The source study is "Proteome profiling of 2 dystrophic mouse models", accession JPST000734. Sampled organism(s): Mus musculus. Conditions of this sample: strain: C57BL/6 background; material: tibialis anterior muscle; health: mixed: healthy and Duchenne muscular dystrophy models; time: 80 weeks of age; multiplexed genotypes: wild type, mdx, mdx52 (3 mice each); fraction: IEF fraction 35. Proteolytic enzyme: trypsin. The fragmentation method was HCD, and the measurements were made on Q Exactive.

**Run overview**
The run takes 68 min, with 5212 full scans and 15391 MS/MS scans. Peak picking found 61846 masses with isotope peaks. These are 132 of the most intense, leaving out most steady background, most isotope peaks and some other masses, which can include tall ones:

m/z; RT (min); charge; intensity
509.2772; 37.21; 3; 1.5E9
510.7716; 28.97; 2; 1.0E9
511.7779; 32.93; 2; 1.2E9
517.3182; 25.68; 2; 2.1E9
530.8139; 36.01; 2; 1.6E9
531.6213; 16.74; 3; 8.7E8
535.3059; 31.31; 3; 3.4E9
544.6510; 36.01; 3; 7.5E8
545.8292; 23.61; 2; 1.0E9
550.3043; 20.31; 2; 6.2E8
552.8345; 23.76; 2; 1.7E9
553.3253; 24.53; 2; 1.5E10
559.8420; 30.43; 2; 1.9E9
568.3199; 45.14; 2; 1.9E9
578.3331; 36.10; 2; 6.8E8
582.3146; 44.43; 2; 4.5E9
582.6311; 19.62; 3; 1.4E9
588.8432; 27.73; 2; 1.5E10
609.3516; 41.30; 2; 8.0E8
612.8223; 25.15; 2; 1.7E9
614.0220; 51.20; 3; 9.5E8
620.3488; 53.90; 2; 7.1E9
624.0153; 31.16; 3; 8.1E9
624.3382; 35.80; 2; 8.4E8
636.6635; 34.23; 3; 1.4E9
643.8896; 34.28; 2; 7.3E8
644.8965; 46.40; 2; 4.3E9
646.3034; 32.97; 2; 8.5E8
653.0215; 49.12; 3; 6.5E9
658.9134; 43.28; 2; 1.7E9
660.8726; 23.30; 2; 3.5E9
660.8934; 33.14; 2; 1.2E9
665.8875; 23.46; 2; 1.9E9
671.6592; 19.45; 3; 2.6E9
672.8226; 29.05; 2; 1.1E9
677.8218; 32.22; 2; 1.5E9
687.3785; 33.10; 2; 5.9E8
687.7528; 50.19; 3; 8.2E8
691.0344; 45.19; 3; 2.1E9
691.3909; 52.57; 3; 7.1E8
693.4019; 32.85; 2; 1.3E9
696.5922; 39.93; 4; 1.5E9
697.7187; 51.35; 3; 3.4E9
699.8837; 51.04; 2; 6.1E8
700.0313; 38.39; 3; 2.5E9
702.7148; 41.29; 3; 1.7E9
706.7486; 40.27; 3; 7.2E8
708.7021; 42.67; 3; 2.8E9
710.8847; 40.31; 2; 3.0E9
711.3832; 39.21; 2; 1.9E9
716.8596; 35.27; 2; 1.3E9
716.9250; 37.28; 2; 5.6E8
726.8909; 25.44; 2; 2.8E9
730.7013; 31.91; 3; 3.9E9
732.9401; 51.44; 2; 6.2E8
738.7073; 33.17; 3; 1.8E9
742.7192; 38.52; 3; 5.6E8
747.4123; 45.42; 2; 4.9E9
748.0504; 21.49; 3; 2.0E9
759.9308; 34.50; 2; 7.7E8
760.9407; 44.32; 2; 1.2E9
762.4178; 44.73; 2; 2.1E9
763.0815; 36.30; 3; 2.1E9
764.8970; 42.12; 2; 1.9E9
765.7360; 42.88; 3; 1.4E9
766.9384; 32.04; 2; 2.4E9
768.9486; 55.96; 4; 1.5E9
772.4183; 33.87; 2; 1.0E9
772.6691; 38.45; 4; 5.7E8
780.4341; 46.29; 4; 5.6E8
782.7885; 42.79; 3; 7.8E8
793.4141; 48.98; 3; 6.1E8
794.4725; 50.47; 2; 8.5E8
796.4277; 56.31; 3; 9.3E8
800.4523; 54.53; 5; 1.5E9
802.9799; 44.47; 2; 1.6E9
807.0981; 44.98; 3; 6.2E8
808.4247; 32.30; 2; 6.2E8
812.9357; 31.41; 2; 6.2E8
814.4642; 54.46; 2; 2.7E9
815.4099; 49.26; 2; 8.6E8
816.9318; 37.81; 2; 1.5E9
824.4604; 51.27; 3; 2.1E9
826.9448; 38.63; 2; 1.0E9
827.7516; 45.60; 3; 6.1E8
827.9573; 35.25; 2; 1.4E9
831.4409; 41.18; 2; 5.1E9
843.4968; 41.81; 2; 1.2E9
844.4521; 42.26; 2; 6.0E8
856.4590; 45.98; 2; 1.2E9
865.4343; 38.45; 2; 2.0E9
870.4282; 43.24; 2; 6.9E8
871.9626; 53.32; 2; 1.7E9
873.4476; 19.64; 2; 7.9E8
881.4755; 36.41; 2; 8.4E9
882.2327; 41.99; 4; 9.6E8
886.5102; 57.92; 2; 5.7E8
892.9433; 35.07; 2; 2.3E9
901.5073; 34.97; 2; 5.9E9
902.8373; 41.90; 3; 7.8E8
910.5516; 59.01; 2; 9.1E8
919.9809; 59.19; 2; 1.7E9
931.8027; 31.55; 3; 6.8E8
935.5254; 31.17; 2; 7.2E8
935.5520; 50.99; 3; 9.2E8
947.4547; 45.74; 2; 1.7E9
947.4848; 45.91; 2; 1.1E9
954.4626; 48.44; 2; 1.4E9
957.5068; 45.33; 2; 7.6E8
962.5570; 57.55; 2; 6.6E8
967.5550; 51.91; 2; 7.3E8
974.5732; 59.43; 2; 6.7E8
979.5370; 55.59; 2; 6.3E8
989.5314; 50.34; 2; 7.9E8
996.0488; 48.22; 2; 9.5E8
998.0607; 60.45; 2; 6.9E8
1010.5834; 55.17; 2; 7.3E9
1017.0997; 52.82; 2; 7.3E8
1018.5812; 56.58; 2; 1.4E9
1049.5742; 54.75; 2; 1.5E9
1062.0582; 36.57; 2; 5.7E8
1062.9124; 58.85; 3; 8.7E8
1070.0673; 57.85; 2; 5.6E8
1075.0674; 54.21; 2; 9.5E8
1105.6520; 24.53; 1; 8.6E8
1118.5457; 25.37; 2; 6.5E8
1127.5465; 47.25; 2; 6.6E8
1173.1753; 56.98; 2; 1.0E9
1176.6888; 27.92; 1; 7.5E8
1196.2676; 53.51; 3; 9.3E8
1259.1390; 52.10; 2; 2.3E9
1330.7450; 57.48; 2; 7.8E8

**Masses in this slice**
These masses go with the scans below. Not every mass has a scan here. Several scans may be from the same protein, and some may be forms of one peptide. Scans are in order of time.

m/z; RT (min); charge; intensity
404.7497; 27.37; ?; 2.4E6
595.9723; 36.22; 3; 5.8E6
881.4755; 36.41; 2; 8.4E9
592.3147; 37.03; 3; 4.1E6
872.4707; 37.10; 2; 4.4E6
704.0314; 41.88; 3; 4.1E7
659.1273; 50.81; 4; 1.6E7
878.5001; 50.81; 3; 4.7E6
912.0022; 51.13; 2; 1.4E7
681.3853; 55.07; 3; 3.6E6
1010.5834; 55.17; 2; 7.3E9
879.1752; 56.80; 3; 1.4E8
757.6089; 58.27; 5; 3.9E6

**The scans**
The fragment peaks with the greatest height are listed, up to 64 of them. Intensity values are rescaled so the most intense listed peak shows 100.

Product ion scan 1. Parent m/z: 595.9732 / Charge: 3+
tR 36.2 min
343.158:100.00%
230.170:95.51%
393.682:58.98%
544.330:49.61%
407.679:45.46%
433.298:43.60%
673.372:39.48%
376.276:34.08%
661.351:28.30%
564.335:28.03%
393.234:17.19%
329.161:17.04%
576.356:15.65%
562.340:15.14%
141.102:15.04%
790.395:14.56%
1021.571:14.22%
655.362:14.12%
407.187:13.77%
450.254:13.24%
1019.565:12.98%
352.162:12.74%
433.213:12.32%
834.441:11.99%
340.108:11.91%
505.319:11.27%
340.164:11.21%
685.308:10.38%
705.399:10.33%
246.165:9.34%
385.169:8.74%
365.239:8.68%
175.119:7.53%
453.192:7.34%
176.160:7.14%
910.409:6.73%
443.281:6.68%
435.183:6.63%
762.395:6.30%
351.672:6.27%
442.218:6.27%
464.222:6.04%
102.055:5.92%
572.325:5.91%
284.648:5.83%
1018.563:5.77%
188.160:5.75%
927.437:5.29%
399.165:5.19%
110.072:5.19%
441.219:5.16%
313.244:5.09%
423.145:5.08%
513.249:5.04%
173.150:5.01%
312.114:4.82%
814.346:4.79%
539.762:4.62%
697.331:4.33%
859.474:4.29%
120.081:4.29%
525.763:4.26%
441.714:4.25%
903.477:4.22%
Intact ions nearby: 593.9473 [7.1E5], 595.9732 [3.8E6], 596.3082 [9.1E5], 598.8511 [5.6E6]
Call: [TMT6plex]-YGPNELPAEEGK[TMT6plex], carrying an aluminium ion in place of three protons (+23.958 Da) at an undetermined site
How sure: 90%
Peak labels: 102.06 = Imm-E, 230.17 = cleaved tag, 365.24 = a1, 376.28 = y1, 393.23 = b1, 433.30 = y2, 435.18 = int E[Cation:Al]LPA, 450.25 = b2, 544.33 = y3-18, 562.34 = y3, 661.35 = b4, 673.37 = y4-18, 814.35 = b5, 859.47 = y6, 910.41 = b6-17, 927.44 = b6

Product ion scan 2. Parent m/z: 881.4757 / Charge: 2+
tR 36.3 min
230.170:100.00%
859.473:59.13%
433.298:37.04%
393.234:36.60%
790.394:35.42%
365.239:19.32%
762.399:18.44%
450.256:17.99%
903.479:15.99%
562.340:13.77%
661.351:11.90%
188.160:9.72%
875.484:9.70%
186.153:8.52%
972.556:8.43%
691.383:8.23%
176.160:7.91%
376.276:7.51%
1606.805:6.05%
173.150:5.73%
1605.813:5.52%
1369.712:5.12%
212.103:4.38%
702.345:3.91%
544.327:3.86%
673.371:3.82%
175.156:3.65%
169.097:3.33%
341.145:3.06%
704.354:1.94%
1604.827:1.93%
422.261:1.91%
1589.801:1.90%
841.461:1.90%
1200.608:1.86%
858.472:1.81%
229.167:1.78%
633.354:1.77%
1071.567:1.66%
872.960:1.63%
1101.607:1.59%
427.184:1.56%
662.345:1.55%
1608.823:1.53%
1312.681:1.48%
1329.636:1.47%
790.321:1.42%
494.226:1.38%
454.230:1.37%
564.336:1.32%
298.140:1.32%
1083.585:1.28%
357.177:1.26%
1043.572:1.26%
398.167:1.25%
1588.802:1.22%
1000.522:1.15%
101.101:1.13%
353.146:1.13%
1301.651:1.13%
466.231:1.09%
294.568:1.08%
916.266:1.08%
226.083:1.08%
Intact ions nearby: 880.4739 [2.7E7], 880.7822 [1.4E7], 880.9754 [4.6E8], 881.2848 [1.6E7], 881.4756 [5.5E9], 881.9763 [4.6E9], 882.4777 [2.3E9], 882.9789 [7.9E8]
Relative to scan 1, the neutral mass is about 23.96 Da lighter. Recurring here: scan 1's b1, b2, b4, y1, y2, y3 and y6. Moved by the same mass: scan 1's b5 to 790.39, b6 to 903.48.
Call: [TMT6plex]-YGPNELPAEEGK[TMT6plex]
How sure: 99%
Peak labels: 169.10 = int PA, 212.10 = int PN, 230.17 = cleaved tag, 298.14 = int PAE, 341.15 = int PNE, 357.18 = int NEL, 365.24 = a1, 376.28 = y1, 393.23 = b1, 398.17 = int GPNE, 422.26 = a2, 427.18 = int PAEE, 433.30 = y2, 450.26 = b2, 454.23 = int PNEL, 544.33 = y3-18, 562.34 = y3, 633.35 = a4, 661.35 = b4, 673.37 = y4-18, 691.38 = y4, 762.40 = a5, 790.39 = b5, 841.46 = y6-18, 859.47 = y6, 872.96 = parent-17^2+, 875.48 = a6, 903.48 = b6, 972.56 = y7, 1000.52 = b7, 1043.57 = a8, 1071.57 = b8, 1083.59 = y8-18, 1101.61 = y8, 1200.61 = b9, 1369.71 = y11

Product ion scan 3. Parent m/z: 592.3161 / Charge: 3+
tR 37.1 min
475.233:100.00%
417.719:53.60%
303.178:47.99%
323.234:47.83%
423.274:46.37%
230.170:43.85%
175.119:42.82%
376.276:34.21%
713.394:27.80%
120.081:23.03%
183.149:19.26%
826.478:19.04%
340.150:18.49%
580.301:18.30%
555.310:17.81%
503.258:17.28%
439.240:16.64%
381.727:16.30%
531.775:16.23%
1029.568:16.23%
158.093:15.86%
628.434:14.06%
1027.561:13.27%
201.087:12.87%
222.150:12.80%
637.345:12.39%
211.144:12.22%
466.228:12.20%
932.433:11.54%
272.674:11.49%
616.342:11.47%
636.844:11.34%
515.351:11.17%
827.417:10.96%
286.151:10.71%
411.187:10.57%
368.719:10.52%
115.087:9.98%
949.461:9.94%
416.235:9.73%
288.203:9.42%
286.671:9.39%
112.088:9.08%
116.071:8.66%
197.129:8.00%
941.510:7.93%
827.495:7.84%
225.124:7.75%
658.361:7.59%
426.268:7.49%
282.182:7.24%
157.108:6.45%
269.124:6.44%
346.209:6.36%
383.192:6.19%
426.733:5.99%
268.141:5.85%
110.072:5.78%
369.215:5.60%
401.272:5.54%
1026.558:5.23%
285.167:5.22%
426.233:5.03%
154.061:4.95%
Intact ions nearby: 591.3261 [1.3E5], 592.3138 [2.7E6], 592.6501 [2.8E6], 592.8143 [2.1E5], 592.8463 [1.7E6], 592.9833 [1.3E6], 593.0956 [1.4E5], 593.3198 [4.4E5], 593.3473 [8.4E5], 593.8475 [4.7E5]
Call: [TMT6plex]-GREFDDLPLAEQR
How sure: 99%
Peak labels: 112.09 = Imm-R-17, 120.08 = Imm-F, 157.11 = y1-18, 158.09 = y1-17, 175.12 = y1, 183.15 = int LP-28, 201.09 = int AE, 211.14 = int LP, 222.15 = b2^2+, 230.17 = cleaved tag, 282.18 = int PLA, 285.17 = y2-18, 286.15 = y2-17, 286.67 = b3^2+, 303.18 = y2, 417.72 = b5^2+, 426.27 = b2-17, 466.23 = b6-18^2+, 475.23 = b6^2+, 503.26 = y4, 531.78 = b7^2+, 555.31 = b3-17, 580.30 = b8^2+, 616.34 = y5, 636.84 = b9^2+, 637.35 = b9^2+ M+1, 713.39 = y6, 826.48 = y7, 932.43 = b6-17, 941.51 = y8, 949.46 = b6

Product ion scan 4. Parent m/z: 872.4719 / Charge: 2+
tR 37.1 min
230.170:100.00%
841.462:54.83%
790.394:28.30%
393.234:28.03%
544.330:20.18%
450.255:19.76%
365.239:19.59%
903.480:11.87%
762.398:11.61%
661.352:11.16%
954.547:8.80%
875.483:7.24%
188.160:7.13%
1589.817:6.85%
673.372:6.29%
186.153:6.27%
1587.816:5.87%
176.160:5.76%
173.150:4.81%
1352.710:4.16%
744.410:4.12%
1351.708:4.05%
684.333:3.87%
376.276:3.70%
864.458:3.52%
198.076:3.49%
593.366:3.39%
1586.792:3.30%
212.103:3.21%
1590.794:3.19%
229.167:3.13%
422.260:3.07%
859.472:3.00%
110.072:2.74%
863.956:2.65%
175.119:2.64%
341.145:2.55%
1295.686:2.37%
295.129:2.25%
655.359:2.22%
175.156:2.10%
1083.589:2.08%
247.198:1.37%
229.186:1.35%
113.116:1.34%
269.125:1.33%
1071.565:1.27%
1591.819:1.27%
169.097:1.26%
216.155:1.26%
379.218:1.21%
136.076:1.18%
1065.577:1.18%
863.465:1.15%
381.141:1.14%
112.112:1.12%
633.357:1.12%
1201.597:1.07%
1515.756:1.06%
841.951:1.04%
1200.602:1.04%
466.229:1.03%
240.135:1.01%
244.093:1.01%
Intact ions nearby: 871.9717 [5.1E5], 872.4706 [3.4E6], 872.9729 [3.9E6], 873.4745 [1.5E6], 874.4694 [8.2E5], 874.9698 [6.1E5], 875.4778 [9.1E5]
Compared with scan 2, the neutral mass is about 18.01 Da lighter. Recurring here: scan 2's b1, b2, b4, b5, b6, b8, b9 and y1. Shifted by that mass: scan 2's y3 to 544.33, y4 to 673.37, y6 to 841.46, y7 to 954.55, y8 to 1083.59.
Call: [TMT6plex]-YGPNELPAEE[Dehydrated]GK[TMT6plex]
How sure: 85%
Next best: something unlisted [15%]
Peak labels: 136.08 = Imm-Y, 169.10 = int PA, 212.10 = int PN, 230.17 = cleaved tag, 244.09 = int NE, 269.13 = int GPN, 341.15 = int PNE, 365.24 = a1, 376.28 = y1, 393.23 = b1, 422.26 = a2, 450.26 = b2, 544.33 = y3, 633.36 = a4, 655.36 = y4-18, 661.35 = b4, 673.37 = y4, 744.41 = y5, 762.40 = a5, 790.39 = b5, 841.46 = y6, 863.47 = parent-18^2+, 863.96 = parent-17^2+, 864.46 = parent-17^2+ M+1, 875.48 = a6, 903.48 = b6, 954.55 = y7, 1065.58 = y8-18, 1071.57 = b8, 1083.59 = y8, 1200.60 = b9, 1201.60 = b9 M+1, 1351.71 = y11, 1352.71 = y11 M+1

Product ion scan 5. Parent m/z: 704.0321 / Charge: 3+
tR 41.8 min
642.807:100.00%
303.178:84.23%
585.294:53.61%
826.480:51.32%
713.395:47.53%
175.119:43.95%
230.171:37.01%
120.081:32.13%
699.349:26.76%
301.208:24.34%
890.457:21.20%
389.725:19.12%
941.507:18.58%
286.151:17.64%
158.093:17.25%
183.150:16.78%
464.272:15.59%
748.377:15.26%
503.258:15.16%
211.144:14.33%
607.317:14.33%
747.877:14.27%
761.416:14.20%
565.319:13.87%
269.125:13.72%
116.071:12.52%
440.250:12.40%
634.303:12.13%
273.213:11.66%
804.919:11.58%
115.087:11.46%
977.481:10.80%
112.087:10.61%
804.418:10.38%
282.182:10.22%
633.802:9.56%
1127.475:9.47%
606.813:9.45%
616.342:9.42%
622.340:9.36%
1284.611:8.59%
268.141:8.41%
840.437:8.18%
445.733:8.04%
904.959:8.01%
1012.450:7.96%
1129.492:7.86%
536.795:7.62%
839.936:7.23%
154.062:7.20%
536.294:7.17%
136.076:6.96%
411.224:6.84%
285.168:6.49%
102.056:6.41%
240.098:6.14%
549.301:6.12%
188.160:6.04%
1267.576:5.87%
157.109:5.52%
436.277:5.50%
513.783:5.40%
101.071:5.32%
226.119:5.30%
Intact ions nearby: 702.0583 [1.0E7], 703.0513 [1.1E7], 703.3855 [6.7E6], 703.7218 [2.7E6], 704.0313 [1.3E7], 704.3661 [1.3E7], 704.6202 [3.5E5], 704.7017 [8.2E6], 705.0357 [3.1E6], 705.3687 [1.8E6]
Against scan 3, the neutral mass is about 335.15 Da heavier. Shared peaks include scan 3's y1, y2, y4, y5, y6, y7 and y8. Moved by the same mass, divided by the ion's charge: that scan's b2^2+ to 389.73 (b5^2+ here), b5^2+ to 585.29 (b8^2+ here), b6 to 1284.61 (b9 here), b6^2+ to 642.81 (b9^2+ here), b7^2+ to 699.35 (b10^2+ here).
Call: [TMT6plex]-AYTGREFDDLPLAEQR
How sure: 99%
Peak labels: 101.07 = Imm-Q, 102.06 = Imm-E, 112.09 = Imm-R-17, 120.08 = Imm-F, 136.08 = Imm-Y, 157.11 = y1-18, 158.09 = y1-17, 175.12 = y1, 183.15 = int LP-28, 211.14 = int LP, 230.17 = cleaved tag, 273.21 = a1, 282.18 = int PLA, 285.17 = y2-18, 286.15 = y2-17, 301.21 = b1, 303.18 = y2, 389.73 = b5^2+, 411.22 = int PLAE, 436.28 = a2, 445.73 = b6-17^2+, 464.27 = b2, 503.26 = y4, 565.32 = b3, 585.29 = b8^2+, 616.34 = y5, 622.34 = b4, 633.80 = b9-18^2+, 634.30 = b9-18^2+ M+1, 642.81 = b9^2+, 699.35 = b10^2+, 713.40 = y6, 747.88 = b11^2+, 748.38 = b11^2+ M+1, 761.42 = b5-17, 804.42 = b12^2+, 804.92 = b12^2+ M+1, 826.48 = y7, 839.94 = b13^2+, 840.44 = b13^2+ M+1, 890.46 = b6-17, 941.51 = y8, 1267.58 = b9-17, 1284.61 = b9

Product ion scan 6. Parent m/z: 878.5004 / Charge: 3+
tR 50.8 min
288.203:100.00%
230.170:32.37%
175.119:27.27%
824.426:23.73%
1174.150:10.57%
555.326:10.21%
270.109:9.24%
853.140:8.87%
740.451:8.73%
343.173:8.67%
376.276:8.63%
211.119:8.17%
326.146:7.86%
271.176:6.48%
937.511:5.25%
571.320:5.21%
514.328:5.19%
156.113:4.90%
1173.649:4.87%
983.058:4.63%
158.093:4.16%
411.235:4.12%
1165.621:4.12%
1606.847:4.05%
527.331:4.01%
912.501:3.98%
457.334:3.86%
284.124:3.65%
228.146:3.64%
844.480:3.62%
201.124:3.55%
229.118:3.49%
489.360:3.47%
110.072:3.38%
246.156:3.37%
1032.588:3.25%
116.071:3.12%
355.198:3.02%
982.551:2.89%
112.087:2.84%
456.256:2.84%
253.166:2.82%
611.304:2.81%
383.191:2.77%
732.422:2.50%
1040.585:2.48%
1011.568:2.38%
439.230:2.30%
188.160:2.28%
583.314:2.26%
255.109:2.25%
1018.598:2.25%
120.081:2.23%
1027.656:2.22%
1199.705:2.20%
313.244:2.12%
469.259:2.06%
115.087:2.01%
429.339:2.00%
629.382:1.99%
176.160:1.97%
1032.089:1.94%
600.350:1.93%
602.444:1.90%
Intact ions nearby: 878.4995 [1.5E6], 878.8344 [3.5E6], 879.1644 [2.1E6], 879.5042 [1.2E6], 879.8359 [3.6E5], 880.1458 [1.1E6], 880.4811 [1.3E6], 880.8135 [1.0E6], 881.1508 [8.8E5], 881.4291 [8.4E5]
Call: ARDIVPGDIVEVAVGDK[TMT6plex]VPADIR
How sure: 75%
Next best: ARDIVPGDIVEVAVGDK[TMT6plex]VPADLR [25%]
Peak labels (top candidate): 112.09 = Imm-R-17, 158.09 = y1-17, 175.12 = y1, 201.12 = int DI-28, 211.12 = b2-17, 228.15 = b2, 229.12 = int DI, 230.17 = cleaved tag, 270.11 = int PGD, 271.18 = y2-17, 284.12 = int PAD, 288.20 = y2, 326.15 = b3-17, 343.17 = b3, 383.19 = int PGDI, 429.34 = int K[TMT6plex]V-28, 439.23 = b4-17, 456.26 = b4, 457.33 = int K[TMT6plex]V, 469.26 = b9^2+, 514.33 = y7^2+, 527.33 = a5, 555.33 = b5, 571.32 = y5, 583.31 = b11^2+, 600.35 = y9^2+, 611.30 = int PGDIVE, 629.38 = int VGDK[TMT6plex], 824.43 = b8, 937.51 = b9, 982.55 = b17^2+, 983.06 = b17^2+ M+1, 1027.66 = y7, 1032.09 = b18^2+, 1032.59 = b18^2+ M+1, 1165.62 = b11, 1173.65 = b21^2+, 1174.15 = b21^2+ M+1, 1199.71 = y9, 1606.85 = b16

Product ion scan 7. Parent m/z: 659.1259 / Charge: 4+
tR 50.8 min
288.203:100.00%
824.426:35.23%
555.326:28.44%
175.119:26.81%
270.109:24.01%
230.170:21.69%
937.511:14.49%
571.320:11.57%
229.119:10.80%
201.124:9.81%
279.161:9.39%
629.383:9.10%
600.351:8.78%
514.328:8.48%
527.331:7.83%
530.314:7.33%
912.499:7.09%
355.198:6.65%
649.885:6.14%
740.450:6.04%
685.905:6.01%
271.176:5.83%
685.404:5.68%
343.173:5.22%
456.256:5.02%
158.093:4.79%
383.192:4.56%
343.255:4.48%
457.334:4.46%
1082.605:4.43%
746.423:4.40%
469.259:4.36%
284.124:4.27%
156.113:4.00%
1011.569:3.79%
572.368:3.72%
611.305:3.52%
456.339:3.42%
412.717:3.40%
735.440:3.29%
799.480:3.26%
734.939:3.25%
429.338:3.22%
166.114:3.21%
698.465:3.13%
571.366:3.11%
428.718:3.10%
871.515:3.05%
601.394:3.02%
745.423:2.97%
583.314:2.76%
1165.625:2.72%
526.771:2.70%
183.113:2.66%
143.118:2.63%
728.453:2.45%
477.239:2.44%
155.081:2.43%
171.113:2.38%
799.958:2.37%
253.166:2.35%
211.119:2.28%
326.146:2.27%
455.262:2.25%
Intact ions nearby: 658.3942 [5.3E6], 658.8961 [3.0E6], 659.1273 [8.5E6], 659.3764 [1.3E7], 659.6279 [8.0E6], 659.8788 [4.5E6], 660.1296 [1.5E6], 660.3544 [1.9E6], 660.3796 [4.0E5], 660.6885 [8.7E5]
Call: ARDIVPGDIVEVAVGDK[TMT6plex]VPADIR
How sure: 75%
Next best: ARDIVPGDIVEVAVGDK[TMT6plex]VPADLR [25%]
Peak labels (top candidate): 143.12 = int VA-28, 155.08 = int PG, 158.09 = y1-17, 171.11 = int VA, 175.12 = y1, 201.12 = int DI-28, 211.12 = b2-17, 229.12 = int DI, 230.17 = cleaved tag, 270.11 = int PGD, 271.18 = y2-17, 284.12 = int PAD, 288.20 = y2, 326.15 = b3-17, 343.17 = b3, 383.19 = int PGDI, 412.72 = b8^2+, 429.34 = int K[TMT6plex]V-28, 456.26 = b4, 457.33 = int K[TMT6plex]V, 469.26 = b9^2+, 514.33 = y7^2+, 527.33 = a5, 530.31 = int GDK[TMT6plex], 555.33 = b5, 571.32 = y5, 583.31 = b11^2+, 600.35 = y9^2+, 611.31 = int PGDIVE, 629.38 = int VGDK[TMT6plex], 649.89 = y10^2+, 685.40 = y11^2+, 685.91 = y11^2+ M+1, 734.94 = y12^2+, 735.44 = y12^2+ M+1, 824.43 = b8, 937.51 = b9, 1165.63 = b11

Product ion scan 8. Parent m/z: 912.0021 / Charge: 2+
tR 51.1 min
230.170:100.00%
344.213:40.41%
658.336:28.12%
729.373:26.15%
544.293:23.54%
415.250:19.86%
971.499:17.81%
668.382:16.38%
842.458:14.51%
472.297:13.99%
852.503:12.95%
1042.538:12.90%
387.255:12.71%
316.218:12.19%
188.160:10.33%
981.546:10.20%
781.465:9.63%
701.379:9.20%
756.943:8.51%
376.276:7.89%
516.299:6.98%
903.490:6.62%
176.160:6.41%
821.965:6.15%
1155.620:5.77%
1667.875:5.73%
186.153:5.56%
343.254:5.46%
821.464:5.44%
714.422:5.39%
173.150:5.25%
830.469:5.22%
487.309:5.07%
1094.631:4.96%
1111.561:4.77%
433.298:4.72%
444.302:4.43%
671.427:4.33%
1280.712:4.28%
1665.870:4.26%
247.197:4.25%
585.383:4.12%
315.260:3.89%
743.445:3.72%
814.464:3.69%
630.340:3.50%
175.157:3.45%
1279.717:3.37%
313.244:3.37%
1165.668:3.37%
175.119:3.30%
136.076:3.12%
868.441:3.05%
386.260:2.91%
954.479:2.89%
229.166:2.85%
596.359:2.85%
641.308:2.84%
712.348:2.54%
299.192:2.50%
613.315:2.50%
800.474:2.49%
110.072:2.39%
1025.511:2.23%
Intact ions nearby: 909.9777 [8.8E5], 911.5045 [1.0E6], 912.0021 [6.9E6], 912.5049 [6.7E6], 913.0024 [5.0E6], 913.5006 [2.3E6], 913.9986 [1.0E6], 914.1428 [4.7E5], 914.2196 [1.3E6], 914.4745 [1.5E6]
Call: [TMT6plex]-NAENAIEALK[TMT6plex]EY
How sure: 99%
Peak labels: 136.08 = Imm-Y, 230.17 = cleaved tag, 316.22 = a1, 344.21 = b1, 387.26 = a2, 415.25 = b2, 487.31 = int K[TMT6plex]E, 516.30 = a3, 544.29 = b3, 630.34 = a4, 641.31 = b4-17, 658.34 = b4, 668.38 = y3, 671.43 = int EALK[TMT6plex], 701.38 = a5, 712.35 = b5-17, 729.37 = b5, 756.94 = b10^2+, 781.47 = y4, 814.46 = a6, 821.46 = b11^2+, 821.97 = b11^2+ M+1, 842.46 = b6, 852.50 = y5, 903.49 = parent-17^2+, 954.48 = b7-17, 971.50 = b7, 981.55 = y6, 1025.51 = b8-17, 1042.54 = b8, 1094.63 = y7, 1155.62 = b9, 1165.67 = y8, 1279.72 = y9, 1280.71 = y9 M+1

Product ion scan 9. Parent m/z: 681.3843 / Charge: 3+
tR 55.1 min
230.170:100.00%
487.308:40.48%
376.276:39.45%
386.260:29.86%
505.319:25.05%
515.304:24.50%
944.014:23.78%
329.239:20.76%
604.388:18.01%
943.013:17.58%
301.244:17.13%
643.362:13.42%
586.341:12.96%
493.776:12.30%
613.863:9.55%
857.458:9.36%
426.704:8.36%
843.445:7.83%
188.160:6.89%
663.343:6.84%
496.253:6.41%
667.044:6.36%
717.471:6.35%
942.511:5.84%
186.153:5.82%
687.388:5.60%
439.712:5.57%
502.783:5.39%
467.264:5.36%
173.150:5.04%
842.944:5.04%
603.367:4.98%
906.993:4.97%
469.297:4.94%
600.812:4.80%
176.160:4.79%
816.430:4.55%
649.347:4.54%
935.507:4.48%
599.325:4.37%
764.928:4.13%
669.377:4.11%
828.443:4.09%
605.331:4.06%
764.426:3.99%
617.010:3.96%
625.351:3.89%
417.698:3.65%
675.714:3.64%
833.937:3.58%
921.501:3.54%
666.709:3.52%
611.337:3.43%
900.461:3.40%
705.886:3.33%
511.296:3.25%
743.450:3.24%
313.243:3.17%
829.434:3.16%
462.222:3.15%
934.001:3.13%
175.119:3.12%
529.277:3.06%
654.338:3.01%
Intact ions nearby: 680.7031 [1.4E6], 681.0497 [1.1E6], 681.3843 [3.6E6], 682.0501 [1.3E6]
Call: none found

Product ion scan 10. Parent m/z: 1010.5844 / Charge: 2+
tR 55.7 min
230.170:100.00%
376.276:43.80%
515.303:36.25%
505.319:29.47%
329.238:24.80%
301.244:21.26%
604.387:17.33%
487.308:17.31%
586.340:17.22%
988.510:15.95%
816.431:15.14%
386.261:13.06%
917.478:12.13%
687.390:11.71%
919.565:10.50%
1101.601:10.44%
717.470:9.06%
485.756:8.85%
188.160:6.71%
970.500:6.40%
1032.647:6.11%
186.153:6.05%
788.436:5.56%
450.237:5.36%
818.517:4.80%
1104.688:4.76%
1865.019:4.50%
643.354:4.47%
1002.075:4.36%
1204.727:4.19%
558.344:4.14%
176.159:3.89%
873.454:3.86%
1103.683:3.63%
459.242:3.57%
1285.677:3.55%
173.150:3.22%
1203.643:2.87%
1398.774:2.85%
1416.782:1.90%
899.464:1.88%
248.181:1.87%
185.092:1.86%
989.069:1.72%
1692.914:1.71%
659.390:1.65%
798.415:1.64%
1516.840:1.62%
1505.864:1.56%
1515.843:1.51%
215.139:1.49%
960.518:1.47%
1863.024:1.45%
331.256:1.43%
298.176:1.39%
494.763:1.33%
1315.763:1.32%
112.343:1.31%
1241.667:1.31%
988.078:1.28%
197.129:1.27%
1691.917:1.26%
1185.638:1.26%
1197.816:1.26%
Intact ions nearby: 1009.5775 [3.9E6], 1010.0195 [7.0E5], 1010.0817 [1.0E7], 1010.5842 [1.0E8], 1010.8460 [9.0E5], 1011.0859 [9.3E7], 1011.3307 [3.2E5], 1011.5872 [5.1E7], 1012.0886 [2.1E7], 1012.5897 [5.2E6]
Call: [TMT6plex]-VGEATETALTTLVEK[TMT6plex]
How sure: 99%
Peak labels: 197.13 = int LT-18, 215.14 = int LT, 230.17 = cleaved tag, 301.24 = a1, 329.24 = b1, 376.28 = y1, 386.26 = b2, 487.31 = a3, 505.32 = y2, 515.30 = b3, 558.34 = a4, 586.34 = b4, 604.39 = y3, 659.39 = a5, 687.39 = b5, 717.47 = y4, 788.44 = a6, 798.42 = b6-18, 816.43 = b6, 818.52 = y5, 899.46 = b7-18, 917.48 = b7, 919.57 = y6, 960.52 = a8, 970.50 = b8-18, 988.51 = b8, 1002.08 = parent-17^2+, 1032.65 = y7, 1101.60 = b9, 1103.68 = y8, 1104.69 = y8 M+1, 1204.73 = y9, 1285.68 = b11-18, 1315.76 = y10-18, 1398.77 = b12-18, 1416.78 = b12, 1505.86 = y12, 1515.84 = b13, 1516.84 = b13 M+1, 1691.92 = y14, 1692.91 = y14 M+1

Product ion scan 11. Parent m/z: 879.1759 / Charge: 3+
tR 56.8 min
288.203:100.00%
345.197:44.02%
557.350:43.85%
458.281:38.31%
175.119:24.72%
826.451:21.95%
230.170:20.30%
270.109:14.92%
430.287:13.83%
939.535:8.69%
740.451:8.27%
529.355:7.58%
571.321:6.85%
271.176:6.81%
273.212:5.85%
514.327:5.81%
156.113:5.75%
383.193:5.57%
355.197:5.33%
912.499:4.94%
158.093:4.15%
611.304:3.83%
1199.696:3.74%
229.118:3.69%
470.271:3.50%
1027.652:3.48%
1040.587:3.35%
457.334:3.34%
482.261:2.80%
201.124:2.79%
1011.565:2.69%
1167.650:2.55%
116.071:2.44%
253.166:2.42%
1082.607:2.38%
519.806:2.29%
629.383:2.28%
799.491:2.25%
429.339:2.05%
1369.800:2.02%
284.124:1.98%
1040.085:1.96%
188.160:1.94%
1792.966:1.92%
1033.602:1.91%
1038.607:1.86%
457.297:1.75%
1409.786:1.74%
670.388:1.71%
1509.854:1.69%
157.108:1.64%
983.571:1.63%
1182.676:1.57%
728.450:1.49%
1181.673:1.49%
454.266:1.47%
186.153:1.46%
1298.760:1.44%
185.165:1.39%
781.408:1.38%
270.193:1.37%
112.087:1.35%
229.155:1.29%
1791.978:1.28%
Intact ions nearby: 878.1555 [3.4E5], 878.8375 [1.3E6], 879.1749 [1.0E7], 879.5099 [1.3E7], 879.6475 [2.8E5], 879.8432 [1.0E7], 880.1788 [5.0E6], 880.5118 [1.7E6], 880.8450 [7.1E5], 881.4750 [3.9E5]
Call: [TMT6plex]-DIVPGDIVEVAVGDK[TMT6plex]VPADIR
How sure: 70%
Next best: [TMT6plex]-DIVPGDIVEVAVGDK[TMT6plex]VPADLR [25%]
Peak labels (top candidate): 112.09 = Imm-R-17, 157.11 = y1-18, 158.09 = y1-17, 175.12 = y1, 201.12 = int DI-28, 229.12 = int DI, 230.17 = cleaved tag, 270.11 = int PGD, 270.19 = y2-18, 271.18 = y2-17, 284.12 = int PAD, 288.20 = y2, 345.20 = b1, 383.19 = int PGDI, 429.34 = int K[TMT6plex]V-28, 430.29 = a2, 457.33 = int K[TMT6plex]V, 458.28 = b2, 482.26 = int PGDIV, 514.33 = y7^2+, 529.36 = a3, 557.35 = b3, 571.32 = y5, 611.30 = int PGDIVE, 629.38 = int VGDK[TMT6plex], 670.39 = y6, 826.45 = b6, 939.54 = b7, 983.57 = b15^2+, 1027.65 = y7, 1038.61 = b8, 1040.09 = y18^2+, 1040.59 = y18^2+ M+1, 1167.65 = b9, 1182.68 = y9-17, 1199.70 = y9, 1298.76 = y10, 1369.80 = y11

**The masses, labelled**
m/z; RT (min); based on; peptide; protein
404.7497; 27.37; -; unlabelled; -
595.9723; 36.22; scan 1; [TMT6plex]-YGPNELPAEEGK[TMT6plex] plus an aluminium ion in place of three protons (+23.958 Da), site not determined; Atp2a1
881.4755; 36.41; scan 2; [TMT6plex]-YGPNELPAEEGK[TMT6plex]; Atp2a1
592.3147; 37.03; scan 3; [TMT6plex]-GREFDDLPLAEQR; Atp2a1
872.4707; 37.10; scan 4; [TMT6plex]-YGPNELPAEE[Dehydrated]GK[TMT6plex]; Atp2a1
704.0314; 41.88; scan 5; [TMT6plex]-AYTGREFDDLPLAEQR; Atp2a1
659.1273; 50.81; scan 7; ARDIVPGDIVEVAVGDK[TMT6plex]VPADIR (I or L uncertain); Atp2a1 (or a close relative)
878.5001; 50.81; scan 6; ARDIVPGDIVEVAVGDK[TMT6plex]VPADIR (I or L uncertain); Atp2a1 (or a close relative)
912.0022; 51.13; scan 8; [TMT6plex]-NAENAIEALK[TMT6plex]EY; Atp2a1 (or a close relative)
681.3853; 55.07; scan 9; unlabelled; -
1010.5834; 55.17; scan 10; [TMT6plex]-VGEATETALTTLVEK[TMT6plex]; Atp2a1
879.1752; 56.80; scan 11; [TMT6plex]-DIVPGDIVEVAVGDK[TMT6plex]VPADIR (I or L uncertain); Atp2a1 (or a close relative)
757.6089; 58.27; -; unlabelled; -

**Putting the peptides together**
- Scans 1, 2, 3, 4, 5, 6, 7, 8, 10 and 11: 7 peptides of Sarcoplasmic/endoplasmic reticulum calcium ATPase 1 (Atp2a1, Q8R429). These scans cover residues 36-47, 111-122, 142-164, 437-451 and 652-667 of its 994 residues. 3 of the peptides could also come from a close relative.